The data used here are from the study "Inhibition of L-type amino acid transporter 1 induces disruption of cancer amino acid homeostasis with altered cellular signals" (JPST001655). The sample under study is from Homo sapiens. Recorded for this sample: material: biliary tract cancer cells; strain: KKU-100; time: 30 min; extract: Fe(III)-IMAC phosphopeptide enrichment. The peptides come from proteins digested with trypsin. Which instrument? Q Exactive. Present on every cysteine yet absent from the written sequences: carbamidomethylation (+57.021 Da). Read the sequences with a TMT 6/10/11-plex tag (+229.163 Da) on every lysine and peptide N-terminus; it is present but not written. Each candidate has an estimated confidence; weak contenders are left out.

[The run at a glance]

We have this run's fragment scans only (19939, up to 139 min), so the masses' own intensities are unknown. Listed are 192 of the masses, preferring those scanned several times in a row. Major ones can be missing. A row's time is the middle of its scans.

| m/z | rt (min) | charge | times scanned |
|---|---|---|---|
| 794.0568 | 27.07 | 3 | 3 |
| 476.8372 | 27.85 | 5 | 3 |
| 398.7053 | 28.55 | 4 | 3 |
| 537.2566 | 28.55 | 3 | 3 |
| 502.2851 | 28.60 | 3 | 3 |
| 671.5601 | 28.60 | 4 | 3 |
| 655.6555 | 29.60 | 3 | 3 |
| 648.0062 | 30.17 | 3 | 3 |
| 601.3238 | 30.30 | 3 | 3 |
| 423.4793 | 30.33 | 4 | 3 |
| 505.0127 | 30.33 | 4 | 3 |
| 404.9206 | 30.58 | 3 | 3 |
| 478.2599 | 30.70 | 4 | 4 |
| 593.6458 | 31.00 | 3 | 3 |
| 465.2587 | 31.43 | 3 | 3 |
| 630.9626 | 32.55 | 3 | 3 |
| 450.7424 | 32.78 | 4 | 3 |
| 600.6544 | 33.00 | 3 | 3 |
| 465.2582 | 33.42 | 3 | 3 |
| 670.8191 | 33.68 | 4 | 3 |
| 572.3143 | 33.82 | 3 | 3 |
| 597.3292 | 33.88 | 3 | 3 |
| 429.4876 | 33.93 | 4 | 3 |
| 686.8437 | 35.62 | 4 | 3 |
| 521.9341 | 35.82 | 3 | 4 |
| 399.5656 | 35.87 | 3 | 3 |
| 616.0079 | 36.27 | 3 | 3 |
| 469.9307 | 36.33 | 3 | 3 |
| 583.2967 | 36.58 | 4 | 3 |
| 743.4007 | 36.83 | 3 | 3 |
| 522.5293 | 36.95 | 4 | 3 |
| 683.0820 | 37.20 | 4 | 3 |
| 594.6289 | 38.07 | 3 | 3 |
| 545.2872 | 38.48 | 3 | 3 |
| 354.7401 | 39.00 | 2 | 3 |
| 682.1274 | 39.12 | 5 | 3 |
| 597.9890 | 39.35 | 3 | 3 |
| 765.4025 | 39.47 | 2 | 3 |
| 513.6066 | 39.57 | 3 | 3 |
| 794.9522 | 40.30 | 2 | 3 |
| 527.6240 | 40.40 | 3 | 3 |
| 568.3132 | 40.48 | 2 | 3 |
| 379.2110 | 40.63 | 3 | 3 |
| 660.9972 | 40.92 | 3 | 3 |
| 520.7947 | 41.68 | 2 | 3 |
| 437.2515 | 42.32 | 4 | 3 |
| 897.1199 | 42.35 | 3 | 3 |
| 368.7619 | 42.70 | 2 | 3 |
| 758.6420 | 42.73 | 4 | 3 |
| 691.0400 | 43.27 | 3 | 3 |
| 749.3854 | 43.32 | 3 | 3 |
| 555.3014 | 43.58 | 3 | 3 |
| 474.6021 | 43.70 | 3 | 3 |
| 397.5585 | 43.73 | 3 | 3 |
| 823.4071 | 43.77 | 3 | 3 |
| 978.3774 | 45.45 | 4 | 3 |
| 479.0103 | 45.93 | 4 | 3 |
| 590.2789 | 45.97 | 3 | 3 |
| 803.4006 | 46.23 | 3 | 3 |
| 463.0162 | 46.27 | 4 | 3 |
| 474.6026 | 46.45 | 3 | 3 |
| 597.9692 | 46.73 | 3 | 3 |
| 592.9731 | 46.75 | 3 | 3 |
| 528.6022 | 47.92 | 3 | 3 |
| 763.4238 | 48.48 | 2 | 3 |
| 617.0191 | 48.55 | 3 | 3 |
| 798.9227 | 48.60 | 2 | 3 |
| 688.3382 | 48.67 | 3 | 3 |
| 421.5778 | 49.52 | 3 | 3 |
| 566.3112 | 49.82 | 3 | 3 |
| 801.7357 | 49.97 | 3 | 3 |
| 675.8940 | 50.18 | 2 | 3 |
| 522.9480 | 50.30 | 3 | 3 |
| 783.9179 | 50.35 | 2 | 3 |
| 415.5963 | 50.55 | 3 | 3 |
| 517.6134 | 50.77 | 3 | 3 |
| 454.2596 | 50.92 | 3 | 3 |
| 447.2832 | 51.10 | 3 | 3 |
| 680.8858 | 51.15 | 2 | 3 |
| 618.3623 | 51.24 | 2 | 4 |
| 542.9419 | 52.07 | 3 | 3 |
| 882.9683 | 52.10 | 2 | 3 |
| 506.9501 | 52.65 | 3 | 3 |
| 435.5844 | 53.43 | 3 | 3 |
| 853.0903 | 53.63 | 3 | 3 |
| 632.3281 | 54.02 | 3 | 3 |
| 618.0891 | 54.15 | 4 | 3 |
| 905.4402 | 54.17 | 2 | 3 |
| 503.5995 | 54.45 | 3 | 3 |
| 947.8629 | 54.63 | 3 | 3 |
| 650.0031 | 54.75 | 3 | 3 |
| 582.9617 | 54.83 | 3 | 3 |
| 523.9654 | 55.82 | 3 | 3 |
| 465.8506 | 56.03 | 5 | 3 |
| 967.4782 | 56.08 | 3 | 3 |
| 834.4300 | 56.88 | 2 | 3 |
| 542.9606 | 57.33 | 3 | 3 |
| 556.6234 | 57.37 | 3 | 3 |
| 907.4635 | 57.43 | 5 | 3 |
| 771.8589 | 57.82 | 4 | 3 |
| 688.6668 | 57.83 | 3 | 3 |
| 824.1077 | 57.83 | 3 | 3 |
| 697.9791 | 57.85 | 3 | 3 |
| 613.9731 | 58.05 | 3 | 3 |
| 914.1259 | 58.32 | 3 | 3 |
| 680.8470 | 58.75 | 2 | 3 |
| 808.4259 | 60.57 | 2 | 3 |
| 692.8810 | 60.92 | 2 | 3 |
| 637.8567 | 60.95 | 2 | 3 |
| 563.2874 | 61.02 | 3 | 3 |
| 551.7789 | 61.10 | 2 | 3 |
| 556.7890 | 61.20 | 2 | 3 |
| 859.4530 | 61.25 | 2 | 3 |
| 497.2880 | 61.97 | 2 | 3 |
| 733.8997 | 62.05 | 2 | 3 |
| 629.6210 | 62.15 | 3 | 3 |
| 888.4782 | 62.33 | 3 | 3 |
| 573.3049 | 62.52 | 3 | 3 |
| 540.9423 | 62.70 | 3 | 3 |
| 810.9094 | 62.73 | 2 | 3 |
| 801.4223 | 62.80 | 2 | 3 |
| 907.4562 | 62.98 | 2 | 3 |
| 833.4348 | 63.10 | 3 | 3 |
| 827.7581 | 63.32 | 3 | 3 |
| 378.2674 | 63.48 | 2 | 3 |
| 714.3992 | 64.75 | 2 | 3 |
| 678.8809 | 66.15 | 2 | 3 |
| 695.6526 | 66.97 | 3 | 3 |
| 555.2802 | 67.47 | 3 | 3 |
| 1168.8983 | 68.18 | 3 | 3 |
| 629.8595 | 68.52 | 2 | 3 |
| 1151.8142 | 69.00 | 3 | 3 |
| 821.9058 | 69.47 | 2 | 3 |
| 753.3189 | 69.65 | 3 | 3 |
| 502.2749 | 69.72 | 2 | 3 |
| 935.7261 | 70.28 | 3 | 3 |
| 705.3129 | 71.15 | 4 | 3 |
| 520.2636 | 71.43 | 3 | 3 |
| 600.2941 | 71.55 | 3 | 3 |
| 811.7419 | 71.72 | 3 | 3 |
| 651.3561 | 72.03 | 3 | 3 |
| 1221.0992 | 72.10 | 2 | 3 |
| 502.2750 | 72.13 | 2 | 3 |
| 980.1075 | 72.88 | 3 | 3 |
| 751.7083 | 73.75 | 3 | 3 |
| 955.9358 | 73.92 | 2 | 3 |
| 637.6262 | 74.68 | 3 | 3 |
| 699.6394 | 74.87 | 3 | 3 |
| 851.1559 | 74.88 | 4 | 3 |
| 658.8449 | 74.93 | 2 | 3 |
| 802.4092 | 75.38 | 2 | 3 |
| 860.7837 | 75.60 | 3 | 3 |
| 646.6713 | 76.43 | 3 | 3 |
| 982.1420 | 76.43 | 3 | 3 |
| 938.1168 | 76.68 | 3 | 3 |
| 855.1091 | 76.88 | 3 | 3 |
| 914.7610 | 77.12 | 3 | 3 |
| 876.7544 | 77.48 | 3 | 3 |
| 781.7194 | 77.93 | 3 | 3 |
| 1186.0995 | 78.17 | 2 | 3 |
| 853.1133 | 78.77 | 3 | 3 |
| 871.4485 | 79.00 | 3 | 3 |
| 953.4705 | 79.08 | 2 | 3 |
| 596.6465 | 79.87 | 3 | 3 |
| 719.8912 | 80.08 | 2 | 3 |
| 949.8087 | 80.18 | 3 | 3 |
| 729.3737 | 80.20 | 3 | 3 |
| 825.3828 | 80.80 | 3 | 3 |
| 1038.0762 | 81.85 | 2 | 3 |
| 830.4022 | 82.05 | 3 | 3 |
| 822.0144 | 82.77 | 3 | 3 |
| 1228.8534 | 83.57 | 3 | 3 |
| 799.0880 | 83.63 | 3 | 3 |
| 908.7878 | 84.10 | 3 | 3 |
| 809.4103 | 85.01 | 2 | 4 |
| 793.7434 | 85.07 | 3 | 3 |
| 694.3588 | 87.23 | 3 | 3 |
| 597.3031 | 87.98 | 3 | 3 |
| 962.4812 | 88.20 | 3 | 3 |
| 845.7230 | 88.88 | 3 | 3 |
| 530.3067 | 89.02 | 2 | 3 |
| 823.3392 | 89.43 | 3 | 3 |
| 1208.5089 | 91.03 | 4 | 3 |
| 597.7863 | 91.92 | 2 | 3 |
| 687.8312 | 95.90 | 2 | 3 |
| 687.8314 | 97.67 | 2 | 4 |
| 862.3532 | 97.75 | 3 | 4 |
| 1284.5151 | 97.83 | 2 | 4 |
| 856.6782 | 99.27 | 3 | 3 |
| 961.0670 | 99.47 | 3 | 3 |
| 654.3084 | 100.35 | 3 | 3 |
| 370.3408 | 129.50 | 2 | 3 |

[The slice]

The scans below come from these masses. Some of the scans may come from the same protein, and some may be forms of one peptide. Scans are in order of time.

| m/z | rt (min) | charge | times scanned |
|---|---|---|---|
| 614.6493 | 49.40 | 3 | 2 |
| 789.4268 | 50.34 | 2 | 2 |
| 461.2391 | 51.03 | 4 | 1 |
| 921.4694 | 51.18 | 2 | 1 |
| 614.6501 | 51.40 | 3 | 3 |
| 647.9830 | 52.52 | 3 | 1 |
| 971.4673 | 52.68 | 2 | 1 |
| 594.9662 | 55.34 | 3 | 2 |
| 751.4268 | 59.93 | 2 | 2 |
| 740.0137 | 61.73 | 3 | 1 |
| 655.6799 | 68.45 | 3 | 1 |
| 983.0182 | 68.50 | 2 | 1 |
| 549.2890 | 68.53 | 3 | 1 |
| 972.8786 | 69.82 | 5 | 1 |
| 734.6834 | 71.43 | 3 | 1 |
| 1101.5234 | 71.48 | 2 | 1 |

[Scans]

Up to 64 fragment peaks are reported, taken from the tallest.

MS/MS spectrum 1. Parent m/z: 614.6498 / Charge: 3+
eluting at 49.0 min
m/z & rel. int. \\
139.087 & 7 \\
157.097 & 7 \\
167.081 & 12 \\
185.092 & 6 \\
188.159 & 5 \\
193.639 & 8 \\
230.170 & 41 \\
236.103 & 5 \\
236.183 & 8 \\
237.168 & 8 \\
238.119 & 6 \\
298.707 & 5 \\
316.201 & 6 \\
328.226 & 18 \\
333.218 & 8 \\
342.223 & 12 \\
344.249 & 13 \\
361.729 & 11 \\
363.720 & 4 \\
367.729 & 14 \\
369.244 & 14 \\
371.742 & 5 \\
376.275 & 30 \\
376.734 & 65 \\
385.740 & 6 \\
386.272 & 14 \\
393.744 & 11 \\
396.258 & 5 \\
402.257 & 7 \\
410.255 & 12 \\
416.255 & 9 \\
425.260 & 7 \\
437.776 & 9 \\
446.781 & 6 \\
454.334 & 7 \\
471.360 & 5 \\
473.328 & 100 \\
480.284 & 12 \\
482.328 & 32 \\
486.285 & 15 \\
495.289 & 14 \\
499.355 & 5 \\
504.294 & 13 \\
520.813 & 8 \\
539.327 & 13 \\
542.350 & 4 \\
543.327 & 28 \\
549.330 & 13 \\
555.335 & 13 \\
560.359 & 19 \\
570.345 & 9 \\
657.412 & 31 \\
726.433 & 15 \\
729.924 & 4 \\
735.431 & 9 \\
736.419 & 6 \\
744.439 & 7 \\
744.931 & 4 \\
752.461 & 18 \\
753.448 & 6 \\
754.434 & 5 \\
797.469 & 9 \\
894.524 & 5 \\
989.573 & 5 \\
Peak labels: 157.097 = int PS-28 | 167.081 = int PS-18 | 185.092 = int PS | 193.639 = b1(2+) | 230.170 = cleaved tag | 237.168 = y2(2+) | 298.707 = b3(2+) | 333.218 = b4-18(2+) | 342.223 = b4(2+) | 363.720 = y5-98(2+) | 376.275 = y1 | 376.734 = b5-98(2+) | 386.272 = b1 | 425.260 = b6-98(2+) | 471.360 = a2 | 473.328 = y2 | 482.328 = b2-17 | 499.355 = b2 | 542.350 = y3-18 | 560.359 = y3 | 657.412 = y4 | 726.433 = y5-98 | 752.461 = b5-98 | 797.469 = y6-98 | 894.524 = y7-98
Top candidate: RLPSS[Phospho]PAS[Phospho]PSPK
Certainty: 80%
Could also be: RLPS[Phospho]SPAS[Phospho]PSPK [10%]; RLPSS[Phospho]PASPS[Phospho]PK [5%]
Too few site-determining ions to place the modification firmly.

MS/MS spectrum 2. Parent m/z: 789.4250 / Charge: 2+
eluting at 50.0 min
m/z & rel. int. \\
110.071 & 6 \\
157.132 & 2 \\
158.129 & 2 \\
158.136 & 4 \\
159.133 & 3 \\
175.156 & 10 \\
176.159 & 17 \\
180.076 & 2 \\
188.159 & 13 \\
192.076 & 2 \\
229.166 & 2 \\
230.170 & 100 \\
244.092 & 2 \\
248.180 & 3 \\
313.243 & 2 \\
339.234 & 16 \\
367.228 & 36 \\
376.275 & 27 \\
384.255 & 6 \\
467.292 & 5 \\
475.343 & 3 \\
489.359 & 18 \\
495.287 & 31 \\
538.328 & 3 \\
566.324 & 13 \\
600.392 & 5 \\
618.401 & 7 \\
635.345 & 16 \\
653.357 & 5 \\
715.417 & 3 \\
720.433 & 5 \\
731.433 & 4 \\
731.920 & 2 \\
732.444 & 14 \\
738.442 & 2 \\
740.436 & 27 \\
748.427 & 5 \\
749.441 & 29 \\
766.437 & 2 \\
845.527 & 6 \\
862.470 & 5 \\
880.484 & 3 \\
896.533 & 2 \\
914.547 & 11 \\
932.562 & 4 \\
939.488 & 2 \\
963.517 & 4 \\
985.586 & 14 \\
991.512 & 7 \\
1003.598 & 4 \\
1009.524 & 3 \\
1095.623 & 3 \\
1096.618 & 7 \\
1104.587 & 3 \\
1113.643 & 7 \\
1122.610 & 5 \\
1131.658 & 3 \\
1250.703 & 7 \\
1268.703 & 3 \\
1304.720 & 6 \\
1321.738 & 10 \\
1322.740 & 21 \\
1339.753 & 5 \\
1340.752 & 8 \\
Peak labels: 110.071 = Imm-H | 230.170 = cleaved tag | 244.092 = int NE | 339.234 = a1 | 367.228 = b1 | 376.275 = y1 | 467.292 = a2 | 489.359 = y2 | 495.287 = b2 | 538.328 = a3 | 566.324 = b3 | 600.392 = y3-18 | 618.401 = y3 | 635.345 = b4-98 | 715.417 = y4-17 | 732.444 = y4 | 740.436 = parent-98(2+) | 748.427 = b5-98 | 845.527 = y5 | 862.470 = b6-98 | 914.547 = y6-98 | 985.586 = y7-98 | 991.512 = b7-98 | 1104.587 = b8-98 | 1113.643 = y8-98
Top candidate: HQAS[Phospho]INELK
Certainty: 99%
Could also be: none found

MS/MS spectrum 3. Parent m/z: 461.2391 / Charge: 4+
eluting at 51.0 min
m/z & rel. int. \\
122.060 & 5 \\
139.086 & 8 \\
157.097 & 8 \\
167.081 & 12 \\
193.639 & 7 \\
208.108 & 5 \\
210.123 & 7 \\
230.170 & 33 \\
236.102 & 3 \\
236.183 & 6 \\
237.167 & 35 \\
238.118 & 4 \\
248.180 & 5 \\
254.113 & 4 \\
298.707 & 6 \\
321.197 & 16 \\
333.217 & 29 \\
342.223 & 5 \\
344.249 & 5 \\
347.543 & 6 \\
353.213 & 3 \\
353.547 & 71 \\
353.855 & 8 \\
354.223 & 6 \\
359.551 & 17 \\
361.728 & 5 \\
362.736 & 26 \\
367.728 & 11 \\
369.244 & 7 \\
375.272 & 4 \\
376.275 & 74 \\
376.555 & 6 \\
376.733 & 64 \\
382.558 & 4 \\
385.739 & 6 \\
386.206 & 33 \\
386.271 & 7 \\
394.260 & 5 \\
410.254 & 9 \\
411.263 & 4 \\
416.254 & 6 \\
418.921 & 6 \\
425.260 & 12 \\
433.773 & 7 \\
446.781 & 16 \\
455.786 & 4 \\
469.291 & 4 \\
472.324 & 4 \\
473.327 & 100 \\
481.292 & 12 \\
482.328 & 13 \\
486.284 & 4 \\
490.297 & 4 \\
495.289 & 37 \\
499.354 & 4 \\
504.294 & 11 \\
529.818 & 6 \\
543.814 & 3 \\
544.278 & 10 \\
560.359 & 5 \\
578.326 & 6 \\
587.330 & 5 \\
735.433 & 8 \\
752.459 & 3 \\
Peak labels: 193.639 = b1(2+) | 230.170 = cleaved tag | 237.167 = y2(2+) | 298.707 = b3(2+) | 333.217 = b4-18(2+) | 342.223 = b4(2+) | 376.275 = y1 | 376.733 = b5-98(2+) | 386.271 = b1 | 425.260 = b6-98(2+) | 473.327 = y2 | 482.328 = b2-17 | 499.354 = b2 | 544.278 = b8-98(2+) | 560.359 = y3 | 752.459 = b5-98
Top candidate: RLPSS[Phospho]PAS[Phospho]PSPK
Certainty: 55%
Could also be: RLPS[Phospho]SPAS[Phospho]PSPK [35%]
Too few site-determining ions to place the modification firmly.

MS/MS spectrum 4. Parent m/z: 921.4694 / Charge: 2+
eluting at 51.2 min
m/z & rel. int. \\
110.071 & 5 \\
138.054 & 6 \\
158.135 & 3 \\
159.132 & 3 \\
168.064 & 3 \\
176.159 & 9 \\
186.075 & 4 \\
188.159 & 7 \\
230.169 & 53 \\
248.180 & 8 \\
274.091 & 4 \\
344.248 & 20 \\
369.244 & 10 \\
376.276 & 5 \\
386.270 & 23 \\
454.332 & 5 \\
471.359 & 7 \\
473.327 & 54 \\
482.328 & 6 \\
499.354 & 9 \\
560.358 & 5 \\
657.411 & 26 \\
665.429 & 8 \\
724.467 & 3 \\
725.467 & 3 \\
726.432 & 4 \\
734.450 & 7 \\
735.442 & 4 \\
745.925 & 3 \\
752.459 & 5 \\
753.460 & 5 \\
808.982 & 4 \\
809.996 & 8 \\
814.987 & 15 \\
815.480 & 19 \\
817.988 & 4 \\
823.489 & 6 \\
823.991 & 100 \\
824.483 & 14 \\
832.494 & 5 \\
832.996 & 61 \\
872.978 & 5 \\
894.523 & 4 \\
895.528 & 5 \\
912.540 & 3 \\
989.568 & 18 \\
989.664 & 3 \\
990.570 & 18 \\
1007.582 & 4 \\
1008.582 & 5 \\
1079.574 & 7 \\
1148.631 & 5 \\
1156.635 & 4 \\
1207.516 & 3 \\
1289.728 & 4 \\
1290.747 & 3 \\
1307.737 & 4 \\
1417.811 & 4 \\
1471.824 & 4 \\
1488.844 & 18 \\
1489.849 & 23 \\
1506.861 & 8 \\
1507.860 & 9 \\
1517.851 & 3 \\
Peak labels: 230.169 = cleaved tag | 376.276 = y1 | 386.270 = b1 | 471.359 = a2 | 473.327 = y2 | 482.328 = b2-17 | 499.354 = b2 | 560.358 = y3 | 657.411 = y4 | 665.429 = b4-18 | 726.432 = y5-98 | 752.459 = b5-98 | 894.523 = y7-98 | 895.528 = y7-98+i
Top candidate: RLPSS[Phospho]PAS[Phospho]PSPK
Certainty: 55%
Could also be: RLPS[Phospho]SPAS[Phospho]PSPK [35%]; RLPS[Phospho]S[Phospho]PASPSPK [5%]
Too few site-determining ions to place the modification firmly.

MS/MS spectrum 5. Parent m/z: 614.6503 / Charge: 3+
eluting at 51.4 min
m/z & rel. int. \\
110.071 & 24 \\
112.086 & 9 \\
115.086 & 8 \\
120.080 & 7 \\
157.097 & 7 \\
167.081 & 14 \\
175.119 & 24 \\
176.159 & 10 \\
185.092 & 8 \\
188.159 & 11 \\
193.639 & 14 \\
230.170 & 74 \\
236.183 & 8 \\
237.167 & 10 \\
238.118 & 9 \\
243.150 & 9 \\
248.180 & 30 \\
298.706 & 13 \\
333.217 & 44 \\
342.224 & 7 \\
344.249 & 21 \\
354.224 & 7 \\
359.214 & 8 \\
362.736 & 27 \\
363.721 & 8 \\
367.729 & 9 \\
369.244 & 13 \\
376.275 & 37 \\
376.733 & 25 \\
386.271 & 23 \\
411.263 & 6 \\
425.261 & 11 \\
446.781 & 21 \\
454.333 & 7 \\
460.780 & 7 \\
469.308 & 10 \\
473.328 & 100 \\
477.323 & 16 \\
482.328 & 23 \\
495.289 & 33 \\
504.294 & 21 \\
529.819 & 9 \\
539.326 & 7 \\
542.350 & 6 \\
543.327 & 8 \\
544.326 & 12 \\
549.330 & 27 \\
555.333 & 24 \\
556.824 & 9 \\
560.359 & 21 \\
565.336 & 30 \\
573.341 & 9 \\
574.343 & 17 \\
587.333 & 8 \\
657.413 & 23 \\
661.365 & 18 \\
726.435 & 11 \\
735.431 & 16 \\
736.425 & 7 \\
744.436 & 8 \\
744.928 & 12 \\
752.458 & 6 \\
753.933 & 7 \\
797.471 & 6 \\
Peak labels: 112.086 = Imm-R-17 | 193.639 = b1(2+) | 230.170 = cleaved tag | 237.167 = y2(2+) | 298.706 = b3(2+) | 333.217 = b4-98(2+) | 363.721 = y5-98(2+) | 376.275 = y1 | 376.733 = b5-98(2+) | 386.271 = b1 | 425.261 = b6-98(2+) | 460.780 = b7-98(2+) | 473.328 = y2 | 482.328 = b2-17 | 542.350 = y3-18 | 560.359 = y3 | 657.413 = y4 | 726.435 = y5-98 | 752.458 = b5-98 | 797.471 = y6-98
Top candidate: RLPS[Phospho]SPAS[Phospho]PSPK
Certainty: 55%
Could also be: RLPSS[Phospho]PAS[Phospho]PSPK [35%]
Too few site-determining ions to place the modification firmly.

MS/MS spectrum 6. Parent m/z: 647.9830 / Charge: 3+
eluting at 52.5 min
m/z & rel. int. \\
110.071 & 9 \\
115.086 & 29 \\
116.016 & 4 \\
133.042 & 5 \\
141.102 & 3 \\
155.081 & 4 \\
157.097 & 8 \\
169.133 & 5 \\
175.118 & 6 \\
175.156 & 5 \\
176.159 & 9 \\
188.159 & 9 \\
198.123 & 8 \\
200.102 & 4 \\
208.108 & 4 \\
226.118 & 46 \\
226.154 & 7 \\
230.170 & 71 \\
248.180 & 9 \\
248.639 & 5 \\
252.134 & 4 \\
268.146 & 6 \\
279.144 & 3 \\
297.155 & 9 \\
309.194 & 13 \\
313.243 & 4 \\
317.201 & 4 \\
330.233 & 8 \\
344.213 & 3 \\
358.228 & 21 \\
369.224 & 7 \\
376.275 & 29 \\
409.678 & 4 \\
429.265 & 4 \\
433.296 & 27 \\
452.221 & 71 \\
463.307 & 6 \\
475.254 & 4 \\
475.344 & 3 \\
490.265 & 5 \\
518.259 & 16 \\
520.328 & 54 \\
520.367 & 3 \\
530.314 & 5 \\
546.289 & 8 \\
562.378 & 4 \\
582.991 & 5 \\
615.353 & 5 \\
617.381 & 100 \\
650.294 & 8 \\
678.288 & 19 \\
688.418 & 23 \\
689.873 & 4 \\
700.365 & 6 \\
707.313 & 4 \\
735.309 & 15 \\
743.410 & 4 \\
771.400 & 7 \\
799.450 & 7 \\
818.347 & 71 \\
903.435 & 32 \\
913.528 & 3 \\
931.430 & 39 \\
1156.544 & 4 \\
Peak labels: 133.042 = Imm-C(cam) | 198.123 = int PQ-28 | 200.102 = int QA | 226.118 = int PQ | 230.170 = cleaved tag | 297.155 = int PQA | 309.194 = y4(2+) | 330.233 = a1 | 358.228 = b1 | 376.275 = y1 | 433.296 = y2 | 490.265 = a2 | 518.259 = b2 | 520.328 = y3 | 617.381 = y4 | 650.294 = a3 | 678.288 = b3 | 688.418 = y5 | 707.313 = a4 | 735.309 = b4 | 799.450 = y6-17 | 818.347 = b5-98 | 913.528 = y7 | 931.430 = b6-98 | 1156.544 = b8-98
Top candidate: QCCGT[Phospho]LPQAPSGK
Certainty: 99%
Could also be: none found

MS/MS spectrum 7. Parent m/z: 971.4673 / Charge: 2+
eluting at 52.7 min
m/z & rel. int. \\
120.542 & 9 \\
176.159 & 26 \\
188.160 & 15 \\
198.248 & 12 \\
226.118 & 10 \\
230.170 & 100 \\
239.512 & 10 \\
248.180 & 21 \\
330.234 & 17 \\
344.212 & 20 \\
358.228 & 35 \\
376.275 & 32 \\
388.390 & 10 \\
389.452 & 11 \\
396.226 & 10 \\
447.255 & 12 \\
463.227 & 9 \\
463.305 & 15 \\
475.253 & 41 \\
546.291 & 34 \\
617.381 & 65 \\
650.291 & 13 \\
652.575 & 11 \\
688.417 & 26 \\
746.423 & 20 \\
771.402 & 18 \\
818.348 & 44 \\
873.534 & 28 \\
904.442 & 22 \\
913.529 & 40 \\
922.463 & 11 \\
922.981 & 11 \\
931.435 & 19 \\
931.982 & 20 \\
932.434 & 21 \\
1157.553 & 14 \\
The same neutral mass as scan 6, in a different charge state and at about the same time. Recurring here: scan 6's b1, y1, y4, y5 and y7.
Peak labels: 230.170 = cleaved tag | 330.234 = a1 | 358.228 = b1 | 376.275 = y1 | 617.381 = y4 | 650.291 = a3 | 688.417 = y5 | 818.348 = b5-98 | 913.529 = y7 | 931.435 = b6-98 | 932.434 = b6-98+i
Top candidate: QCCGT[Phospho]LPQAPSGK
Certainty: 98%
Could also be: none found

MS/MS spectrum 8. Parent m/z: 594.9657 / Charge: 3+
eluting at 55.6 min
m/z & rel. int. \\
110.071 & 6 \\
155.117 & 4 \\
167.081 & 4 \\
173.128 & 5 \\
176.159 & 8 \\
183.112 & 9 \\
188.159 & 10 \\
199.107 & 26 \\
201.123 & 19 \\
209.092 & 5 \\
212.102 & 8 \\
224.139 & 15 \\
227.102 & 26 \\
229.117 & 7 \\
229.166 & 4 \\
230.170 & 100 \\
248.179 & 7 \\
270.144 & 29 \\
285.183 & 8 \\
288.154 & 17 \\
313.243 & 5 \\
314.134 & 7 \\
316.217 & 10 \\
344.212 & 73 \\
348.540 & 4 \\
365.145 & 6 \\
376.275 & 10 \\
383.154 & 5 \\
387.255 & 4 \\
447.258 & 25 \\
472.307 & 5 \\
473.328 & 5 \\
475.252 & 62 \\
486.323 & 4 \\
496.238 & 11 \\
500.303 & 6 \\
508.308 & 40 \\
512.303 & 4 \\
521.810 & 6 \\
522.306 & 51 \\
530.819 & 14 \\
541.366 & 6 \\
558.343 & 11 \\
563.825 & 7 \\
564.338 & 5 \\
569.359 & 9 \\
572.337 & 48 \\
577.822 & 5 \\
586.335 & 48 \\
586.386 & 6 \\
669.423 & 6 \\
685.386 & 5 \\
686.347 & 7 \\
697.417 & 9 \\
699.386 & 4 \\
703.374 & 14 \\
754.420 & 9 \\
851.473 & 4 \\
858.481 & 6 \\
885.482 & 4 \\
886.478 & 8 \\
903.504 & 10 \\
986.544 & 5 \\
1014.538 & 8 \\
Peak labels: 201.123 = y2-98 | 230.170 = cleaved tag | 288.154 = y3-98 | 314.134 = int PES | 316.217 = a1 | 344.212 = b1 | 447.258 = a2 | 475.252 = b2 | 522.306 = b5(2+) | 569.359 = int PNK | 577.822 = b6-17(2+) | 586.335 = b6(2+) | 686.347 = b4 | 697.417 = int PNKQ | 699.386 = b8(2+)
Top candidate: NMPNKQPESS[Phospho]L
Certainty: 80%
Could also be: NMPNKQPES[Phospho]SL [20%]
Too few site-determining ions to place the modification firmly.

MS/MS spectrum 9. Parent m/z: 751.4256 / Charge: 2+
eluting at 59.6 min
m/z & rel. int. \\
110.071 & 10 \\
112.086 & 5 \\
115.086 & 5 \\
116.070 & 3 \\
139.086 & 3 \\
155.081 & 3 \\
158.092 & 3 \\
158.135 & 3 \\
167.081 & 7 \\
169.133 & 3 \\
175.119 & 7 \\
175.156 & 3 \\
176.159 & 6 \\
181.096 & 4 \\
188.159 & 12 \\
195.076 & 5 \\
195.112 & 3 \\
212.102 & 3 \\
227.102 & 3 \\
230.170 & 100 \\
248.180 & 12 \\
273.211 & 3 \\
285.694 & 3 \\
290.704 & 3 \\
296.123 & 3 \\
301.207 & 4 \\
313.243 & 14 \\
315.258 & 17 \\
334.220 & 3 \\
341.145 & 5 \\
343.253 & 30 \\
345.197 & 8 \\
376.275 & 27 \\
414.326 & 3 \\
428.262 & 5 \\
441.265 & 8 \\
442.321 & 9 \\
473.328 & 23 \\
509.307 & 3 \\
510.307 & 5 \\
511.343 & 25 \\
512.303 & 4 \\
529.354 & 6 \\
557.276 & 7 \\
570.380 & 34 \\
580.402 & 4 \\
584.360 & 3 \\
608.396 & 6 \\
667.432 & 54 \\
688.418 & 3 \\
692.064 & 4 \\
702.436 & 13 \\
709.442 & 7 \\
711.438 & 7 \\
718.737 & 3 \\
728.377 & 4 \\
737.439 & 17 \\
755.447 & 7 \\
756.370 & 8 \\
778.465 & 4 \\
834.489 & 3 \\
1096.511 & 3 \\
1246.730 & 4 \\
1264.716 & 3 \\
Peak labels: 195.112 = int PP | 227.102 = int PE | 230.170 = cleaved tag | 315.258 = a1 | 334.220 = y4(2+) | 343.253 = b1 | 376.275 = y1 | 414.326 = a2 | 442.321 = b2 | 473.328 = y2 | 511.343 = b3-98 | 570.380 = y3 | 608.396 = b4-98 | 667.432 = y4 | 702.436 = parent-98(2+) | 737.439 = b5-98 | 778.465 = y5-18 | 834.489 = b6-98
Top candidate: LVS[Phospho]PEPPPK
Certainty: 99%
Could also be: none found

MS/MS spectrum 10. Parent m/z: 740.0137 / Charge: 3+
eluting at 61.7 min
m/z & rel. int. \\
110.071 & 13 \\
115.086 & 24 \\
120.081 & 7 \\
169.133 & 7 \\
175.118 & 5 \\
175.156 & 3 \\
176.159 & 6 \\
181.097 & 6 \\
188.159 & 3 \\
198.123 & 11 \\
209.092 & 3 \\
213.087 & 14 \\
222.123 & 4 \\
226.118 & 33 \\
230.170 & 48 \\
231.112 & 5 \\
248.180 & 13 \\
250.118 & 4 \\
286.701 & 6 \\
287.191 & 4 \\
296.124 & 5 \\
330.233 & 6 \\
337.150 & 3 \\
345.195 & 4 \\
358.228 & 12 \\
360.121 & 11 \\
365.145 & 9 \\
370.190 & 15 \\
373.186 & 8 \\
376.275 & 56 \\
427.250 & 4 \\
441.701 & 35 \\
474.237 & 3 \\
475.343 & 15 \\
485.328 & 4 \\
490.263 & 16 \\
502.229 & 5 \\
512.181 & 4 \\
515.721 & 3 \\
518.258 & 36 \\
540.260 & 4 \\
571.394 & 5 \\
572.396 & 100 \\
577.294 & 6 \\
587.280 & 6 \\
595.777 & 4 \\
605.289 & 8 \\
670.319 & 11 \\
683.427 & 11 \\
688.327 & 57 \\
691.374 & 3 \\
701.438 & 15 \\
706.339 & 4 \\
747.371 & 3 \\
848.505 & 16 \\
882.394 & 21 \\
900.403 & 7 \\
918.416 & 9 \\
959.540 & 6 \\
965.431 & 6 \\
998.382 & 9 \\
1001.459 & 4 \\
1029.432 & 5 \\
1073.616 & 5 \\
Peak labels: 120.081 = Imm-F | 198.123 = int PQ-28 | 213.087 = int PD | 226.118 = int PQ | 230.170 = cleaved tag | 286.701 = y3(2+) | 287.191 = b1 | 330.233 = a2 | 358.228 = b2 | 360.121 = int PDM[Oxidation] | 373.186 = int PQF | 376.275 = y1 | 475.343 = y2 | 490.263 = a3 | 502.229 = int PQFE | 518.258 = b3 | 572.396 = y3 | 577.294 = a4 | 587.280 = b4-18 | 605.289 = b4 | 683.427 = y4-18 | 688.327 = b5-98 | 701.438 = y4 | 848.505 = y5 | 900.403 = b7-98 | 959.540 = y6-17 | 998.382 = b7 | 1073.616 = y7
Top candidate: GACST[Phospho]PDM[Oxidation]PQFEPVK
Certainty: 98%
Could also be: none found

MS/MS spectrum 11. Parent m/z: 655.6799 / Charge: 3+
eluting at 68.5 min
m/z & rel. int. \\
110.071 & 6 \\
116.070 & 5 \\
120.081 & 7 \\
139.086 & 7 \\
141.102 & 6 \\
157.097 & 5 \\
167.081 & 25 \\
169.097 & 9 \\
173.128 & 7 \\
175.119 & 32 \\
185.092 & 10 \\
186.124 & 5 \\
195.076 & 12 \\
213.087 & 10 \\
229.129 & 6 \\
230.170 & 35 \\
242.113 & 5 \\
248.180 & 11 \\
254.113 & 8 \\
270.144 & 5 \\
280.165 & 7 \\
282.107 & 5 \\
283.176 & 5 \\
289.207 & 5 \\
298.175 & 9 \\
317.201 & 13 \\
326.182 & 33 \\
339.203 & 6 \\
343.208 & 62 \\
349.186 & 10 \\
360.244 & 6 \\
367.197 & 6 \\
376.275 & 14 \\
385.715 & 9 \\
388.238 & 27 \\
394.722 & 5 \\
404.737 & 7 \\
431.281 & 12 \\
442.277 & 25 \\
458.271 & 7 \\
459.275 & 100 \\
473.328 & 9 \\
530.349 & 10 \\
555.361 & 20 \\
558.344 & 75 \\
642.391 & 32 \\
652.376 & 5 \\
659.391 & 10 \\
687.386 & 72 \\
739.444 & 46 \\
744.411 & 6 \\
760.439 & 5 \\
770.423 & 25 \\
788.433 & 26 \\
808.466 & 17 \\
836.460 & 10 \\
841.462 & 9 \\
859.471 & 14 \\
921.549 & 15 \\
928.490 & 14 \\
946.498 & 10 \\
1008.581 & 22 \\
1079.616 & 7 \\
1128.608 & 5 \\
Peak labels: 141.102 = int PA-28 | 157.097 = int PS-28 | 167.081 = int PS-18 | 169.097 = int PA | 175.119 = y1 | 185.092 = int PS | 229.129 = y2-17 | 230.170 = cleaved tag | 280.165 = int PSL-18 | 289.207 = a1 | 298.175 = int PSL | 317.201 = b1 | 326.182 = y3-17 | 343.208 = y3 | 360.244 = a2 | 388.238 = b2 | 404.737 = y8-98(2+) | 431.281 = a3 | 442.277 = y4 | 459.275 = b3 | 530.349 = a4 | 555.361 = y5 | 558.344 = b4 | 642.391 = y6 | 659.391 = a5 | 687.386 = b5 | 739.444 = y7 | 760.439 = a6 | 770.423 = b6-18 | 788.433 = b6 | 808.466 = y8-98 | 841.462 = b7-18 | 859.471 = b7 | 921.549 = y9-98 | 928.490 = b8-18 | 946.498 = b8 | 1008.581 = y10-98 | 1079.616 = y11-98 | 1128.608 = b10-98
Top candidate: SAAVETASLS[Phospho]PSLVPAR
Certainty: 99%
Could also be: none found

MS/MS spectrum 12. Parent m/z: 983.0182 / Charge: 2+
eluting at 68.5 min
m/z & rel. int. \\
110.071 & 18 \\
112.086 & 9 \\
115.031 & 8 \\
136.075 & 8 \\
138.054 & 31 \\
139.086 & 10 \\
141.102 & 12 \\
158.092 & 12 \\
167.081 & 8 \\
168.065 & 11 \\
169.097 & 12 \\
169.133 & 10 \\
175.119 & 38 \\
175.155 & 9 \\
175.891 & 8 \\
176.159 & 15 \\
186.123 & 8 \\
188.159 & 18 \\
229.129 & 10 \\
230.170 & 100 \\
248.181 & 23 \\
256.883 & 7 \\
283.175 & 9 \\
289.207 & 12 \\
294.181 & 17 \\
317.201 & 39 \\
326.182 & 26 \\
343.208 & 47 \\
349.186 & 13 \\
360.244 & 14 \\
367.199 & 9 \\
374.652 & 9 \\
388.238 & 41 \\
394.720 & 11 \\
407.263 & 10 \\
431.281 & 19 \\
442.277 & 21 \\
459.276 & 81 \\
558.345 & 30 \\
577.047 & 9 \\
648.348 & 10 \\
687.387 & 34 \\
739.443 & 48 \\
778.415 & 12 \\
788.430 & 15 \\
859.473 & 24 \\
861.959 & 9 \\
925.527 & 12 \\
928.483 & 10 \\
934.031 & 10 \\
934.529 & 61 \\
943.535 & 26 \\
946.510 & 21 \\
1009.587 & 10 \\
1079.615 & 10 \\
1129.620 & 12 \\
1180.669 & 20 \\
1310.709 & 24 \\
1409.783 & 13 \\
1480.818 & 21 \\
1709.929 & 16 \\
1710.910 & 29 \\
Same neutral mass as scan 11, at another charge and at about the same time. Recurring here: scan 11's b5, b6, b7, b8, y1, y3, y4 and y7.
Peak labels: 112.086 = Imm-R-17 | 141.102 = int PA-28 | 158.092 = y1-17 | 169.097 = int PA | 175.119 = y1 | 229.129 = y2-17 | 230.170 = cleaved tag | 289.207 = a1 | 317.201 = b1 | 326.182 = y3-17 | 343.208 = y3 | 360.244 = a2 | 388.238 = b2 | 431.281 = a3 | 442.277 = y4 | 459.276 = b3 | 558.345 = b4 | 687.387 = b5 | 739.443 = y7 | 788.430 = b6 | 859.473 = b7 | 928.483 = b8-18 | 934.031 = parent-98(2+) | 946.510 = b8 | 1079.615 = y11-98 | 1180.669 = y12-98
Top candidate: SAAVETASLS[Phospho]PSLVPAR
Certainty: 98%
Could also be: none found

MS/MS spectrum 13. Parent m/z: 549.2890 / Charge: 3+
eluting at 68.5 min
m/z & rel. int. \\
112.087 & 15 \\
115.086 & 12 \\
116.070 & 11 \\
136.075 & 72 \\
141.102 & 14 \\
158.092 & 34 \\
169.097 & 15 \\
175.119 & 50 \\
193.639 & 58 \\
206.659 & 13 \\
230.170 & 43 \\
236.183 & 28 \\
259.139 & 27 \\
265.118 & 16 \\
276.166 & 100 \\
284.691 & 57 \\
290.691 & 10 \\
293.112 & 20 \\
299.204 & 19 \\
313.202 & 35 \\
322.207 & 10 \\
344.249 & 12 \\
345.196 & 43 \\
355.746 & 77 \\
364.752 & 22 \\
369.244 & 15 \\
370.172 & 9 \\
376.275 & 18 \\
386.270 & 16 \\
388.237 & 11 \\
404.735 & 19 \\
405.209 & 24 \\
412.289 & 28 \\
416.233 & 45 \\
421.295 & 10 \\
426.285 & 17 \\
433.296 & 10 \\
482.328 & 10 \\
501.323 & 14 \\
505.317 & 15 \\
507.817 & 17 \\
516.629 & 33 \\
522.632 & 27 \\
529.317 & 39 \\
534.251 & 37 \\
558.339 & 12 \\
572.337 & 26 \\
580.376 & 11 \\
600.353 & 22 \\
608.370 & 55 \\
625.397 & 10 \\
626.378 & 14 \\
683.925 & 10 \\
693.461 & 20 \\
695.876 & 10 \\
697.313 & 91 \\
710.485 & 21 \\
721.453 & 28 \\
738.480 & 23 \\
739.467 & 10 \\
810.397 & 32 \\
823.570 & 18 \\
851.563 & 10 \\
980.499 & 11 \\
Peak labels: 112.087 = Imm-R-17 | 136.075 = Imm-Y | 158.092 = y1-17 | 175.119 = y1 | 193.639 = b1(2+) | 230.170 = cleaved tag | 259.139 = y2-17 | 265.118 = int YE-28 | 276.166 = y2 | 284.691 = b3-98(2+) | 293.112 = int YE | 313.202 = b4-98(2+) | 386.270 = b1 | 405.209 = y3 | 426.285 = b6-98(2+) | 482.328 = b2-17 | 507.817 = b7-98(2+) | 516.629 = parent-98(3+) | 534.251 = y4 | 572.337 = b8-98(2+) | 625.397 = b4-98 | 697.313 = y5 | 738.480 = b5-98 | 810.397 = y6 | 851.563 = b6-98 | 980.499 = y8
Top candidate: RIS[Phospho]GLIYEETR
Certainty: 99%
Could also be: none found

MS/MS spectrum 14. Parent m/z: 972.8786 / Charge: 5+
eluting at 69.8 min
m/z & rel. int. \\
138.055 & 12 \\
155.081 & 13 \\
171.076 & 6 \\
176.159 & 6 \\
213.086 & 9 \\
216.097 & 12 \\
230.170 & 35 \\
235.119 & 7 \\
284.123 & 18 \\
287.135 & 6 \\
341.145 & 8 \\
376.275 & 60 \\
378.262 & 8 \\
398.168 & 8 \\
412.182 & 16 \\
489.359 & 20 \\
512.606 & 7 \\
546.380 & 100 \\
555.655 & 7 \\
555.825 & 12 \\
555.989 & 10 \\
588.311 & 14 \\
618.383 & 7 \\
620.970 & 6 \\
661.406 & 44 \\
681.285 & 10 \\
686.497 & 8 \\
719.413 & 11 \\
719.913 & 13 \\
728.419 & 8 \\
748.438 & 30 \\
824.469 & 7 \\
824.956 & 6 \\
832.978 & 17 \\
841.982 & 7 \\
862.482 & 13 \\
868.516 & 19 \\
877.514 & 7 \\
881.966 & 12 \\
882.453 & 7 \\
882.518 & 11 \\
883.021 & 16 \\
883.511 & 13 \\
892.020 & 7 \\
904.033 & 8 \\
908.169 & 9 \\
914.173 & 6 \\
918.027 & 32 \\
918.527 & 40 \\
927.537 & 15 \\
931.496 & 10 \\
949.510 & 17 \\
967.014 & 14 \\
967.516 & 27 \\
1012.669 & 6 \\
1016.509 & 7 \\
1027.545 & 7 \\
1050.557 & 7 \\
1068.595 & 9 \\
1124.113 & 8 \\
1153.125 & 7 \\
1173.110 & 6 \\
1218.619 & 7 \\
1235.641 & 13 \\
Peak labels: 155.081 = int PG | 213.086 = int PD | 216.097 = int TN | 230.170 = cleaved tag | 284.123 = int PGE | 287.135 = int ANT | 341.145 = int PDQ | 376.275 = y1 | 378.262 = b3-98(2+) | 398.168 = int QGPD | 412.182 = int PGEQ | 489.359 = y2 | 546.380 = y3 | 555.825 = b5(2+) | 620.970 = b12(3+) | 661.406 = y4 | 686.497 = b2 | 748.438 = y5 | 862.482 = y6 | 881.966 = b12-98(2+) | 931.496 = y7-18 | 949.510 = y7 | 967.014 = b14-98(2+) | 967.516 = b14-98(2+)+i | 1012.669 = b5-98 | 1050.557 = y8 | 1218.619 = y10-17 | 1235.641 = y10
Top candidate: VKS[Phospho]TRPGS[Phospho]SDINVAPGEQGPDQEETNTLVANTSNSN[Deamidated]GLK
Certainty: 90%
Could also be: none found

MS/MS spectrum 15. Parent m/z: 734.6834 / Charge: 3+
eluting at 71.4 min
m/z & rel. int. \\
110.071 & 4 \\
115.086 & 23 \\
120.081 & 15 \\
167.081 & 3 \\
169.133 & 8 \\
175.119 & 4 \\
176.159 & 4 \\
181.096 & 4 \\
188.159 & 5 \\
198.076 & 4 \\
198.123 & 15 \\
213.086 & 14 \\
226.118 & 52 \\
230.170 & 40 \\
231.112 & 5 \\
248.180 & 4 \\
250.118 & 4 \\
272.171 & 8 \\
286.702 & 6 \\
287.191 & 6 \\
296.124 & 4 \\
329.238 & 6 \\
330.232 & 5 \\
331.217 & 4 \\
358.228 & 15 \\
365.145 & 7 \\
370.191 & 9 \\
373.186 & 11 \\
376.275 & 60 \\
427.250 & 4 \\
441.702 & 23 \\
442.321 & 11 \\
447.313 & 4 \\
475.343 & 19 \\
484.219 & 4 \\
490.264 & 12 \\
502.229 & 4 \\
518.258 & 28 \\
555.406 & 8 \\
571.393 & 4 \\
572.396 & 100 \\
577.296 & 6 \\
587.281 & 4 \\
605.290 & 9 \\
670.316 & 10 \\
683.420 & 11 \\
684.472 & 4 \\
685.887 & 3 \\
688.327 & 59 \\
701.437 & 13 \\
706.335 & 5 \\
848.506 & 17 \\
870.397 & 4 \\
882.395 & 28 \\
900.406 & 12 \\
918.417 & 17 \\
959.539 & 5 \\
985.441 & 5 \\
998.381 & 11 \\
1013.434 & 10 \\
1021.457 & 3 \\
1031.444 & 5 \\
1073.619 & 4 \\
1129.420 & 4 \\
Relative to scan 10, the neutral mass is about 15.99 Da lighter. Shared peaks include that scan's b7, y1, y2, y3, y3(2+), y4, y5 and y7.
Peak labels: 120.081 = Imm-F | 198.123 = int PQ-28 | 213.086 = int PD | 226.118 = int PQ | 230.170 = cleaved tag | 286.702 = y3(2+) | 287.191 = b1 | 330.232 = a2 | 358.228 = b2 | 373.186 = int PQF | 376.275 = y1 | 475.343 = y2 | 490.264 = a3 | 502.229 = int PQFE | 518.258 = b3 | 572.396 = y3 | 577.296 = a4 | 587.281 = b4-18 | 605.290 = b4 | 688.327 = b5-98 | 701.437 = y4 | 848.506 = y5 | 900.406 = b7-98 | 959.539 = y6-17 | 998.381 = b7 | 1031.444 = b8-98 | 1073.619 = y7 | 1129.420 = b8
Top candidate: GACST[Phospho]PDMPQFEPVK
Certainty: 98%
Could also be: none found

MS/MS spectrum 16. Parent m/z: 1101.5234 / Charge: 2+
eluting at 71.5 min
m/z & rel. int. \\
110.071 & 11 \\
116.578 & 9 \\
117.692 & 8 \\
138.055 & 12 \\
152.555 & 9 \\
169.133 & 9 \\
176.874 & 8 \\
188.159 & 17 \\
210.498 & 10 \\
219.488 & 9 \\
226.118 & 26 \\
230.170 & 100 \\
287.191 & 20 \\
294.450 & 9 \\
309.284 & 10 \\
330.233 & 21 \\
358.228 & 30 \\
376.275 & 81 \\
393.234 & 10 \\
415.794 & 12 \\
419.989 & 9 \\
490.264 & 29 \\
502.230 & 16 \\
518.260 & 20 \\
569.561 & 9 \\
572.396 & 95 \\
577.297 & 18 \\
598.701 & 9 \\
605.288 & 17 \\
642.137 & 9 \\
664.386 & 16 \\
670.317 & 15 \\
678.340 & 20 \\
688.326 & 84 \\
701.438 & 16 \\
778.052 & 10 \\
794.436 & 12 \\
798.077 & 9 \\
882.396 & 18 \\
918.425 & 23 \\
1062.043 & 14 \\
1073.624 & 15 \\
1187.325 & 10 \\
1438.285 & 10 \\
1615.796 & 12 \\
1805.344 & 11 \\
Same neutral mass as scan 15, at another charge and at about the same time. Shared peaks include scan 15's b1, b2, b3, b4, y1, y3, y4 and y7.
Peak labels: 226.118 = int PQ | 230.170 = cleaved tag | 287.191 = b1 | 330.233 = a2 | 358.228 = b2 | 376.275 = y1 | 490.264 = a3 | 502.230 = int PQFE | 518.260 = b3 | 572.396 = y3 | 577.297 = a4 | 605.288 = b4 | 688.326 = b5-98 | 701.438 = y4 | 1073.624 = y7
Top candidate: GACST[Phospho]PDMPQFEPVK
Certainty: 98%
Could also be: none found

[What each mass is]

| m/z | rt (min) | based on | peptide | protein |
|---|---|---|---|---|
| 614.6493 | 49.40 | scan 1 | RLPSS[Phospho]PAS[Phospho]PSPK (site uncertain) | EPB41L1 |
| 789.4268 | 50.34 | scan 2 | HQAS[Phospho]INELK | EPB41L1 |
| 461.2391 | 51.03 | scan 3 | RLPSS[Phospho]PAS[Phospho]PSPK (site uncertain) | EPB41L1 |
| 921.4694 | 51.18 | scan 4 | RLPSS[Phospho]PAS[Phospho]PSPK (site uncertain) | EPB41L1 |
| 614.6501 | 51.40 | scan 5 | RLPS[Phospho]SPAS[Phospho]PSPK (site uncertain) | EPB41L1 |
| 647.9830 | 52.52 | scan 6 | QCCGT[Phospho]LPQAPSGK | SLC30A1 |
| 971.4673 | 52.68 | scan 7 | QCCGT[Phospho]LPQAPSGK | SLC30A1 |
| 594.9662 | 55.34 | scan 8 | NMPNKQPESS[Phospho]L (site uncertain) | SLC30A1 |
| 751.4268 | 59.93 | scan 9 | LVS[Phospho]PEPPPK | EPB41L1 |
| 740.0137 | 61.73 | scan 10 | GACST[Phospho]PDM[Oxidation]PQFEPVK | EPB41L1 |
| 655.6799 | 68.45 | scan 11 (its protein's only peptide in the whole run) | SAAVETASLS[Phospho]PSLVPAR | CLEC16A (rests on one peptide) |
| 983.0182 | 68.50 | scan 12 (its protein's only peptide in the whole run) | SAAVETASLS[Phospho]PSLVPAR | CLEC16A (rests on one peptide) |
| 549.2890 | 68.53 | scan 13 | RIS[Phospho]GLIYEETR | H4C1 |
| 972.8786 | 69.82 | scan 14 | VKS[Phospho]TRPGS[Phospho]SDINVAPGEQGPDQEETNTLVANTSNSN[Deamidated]GLK | SLC30A1 |
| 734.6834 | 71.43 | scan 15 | GACST[Phospho]PDMPQFEPVK | EPB41L1 |
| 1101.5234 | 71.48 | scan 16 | GACST[Phospho]PDMPQFEPVK | EPB41L1 |

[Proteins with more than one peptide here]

- Scans 1, 2, 3, 4, 5, 9, 10, 15 and 16: 4 peptides of Band 4.1-like protein 1 (EPB41L1, Q9H4G0). These scans cover residues 376-384, 507-515, 537-548 and 682-696 of its 881 residues.
- Scans 6, 7, 8 and 14: 3 peptides of Proton-coupled zinc antiporter SLC30A1 (SLC30A1, Q9Y6M5). These scans cover residues 165-203, 445-457 and 497-507 of its 507 residues.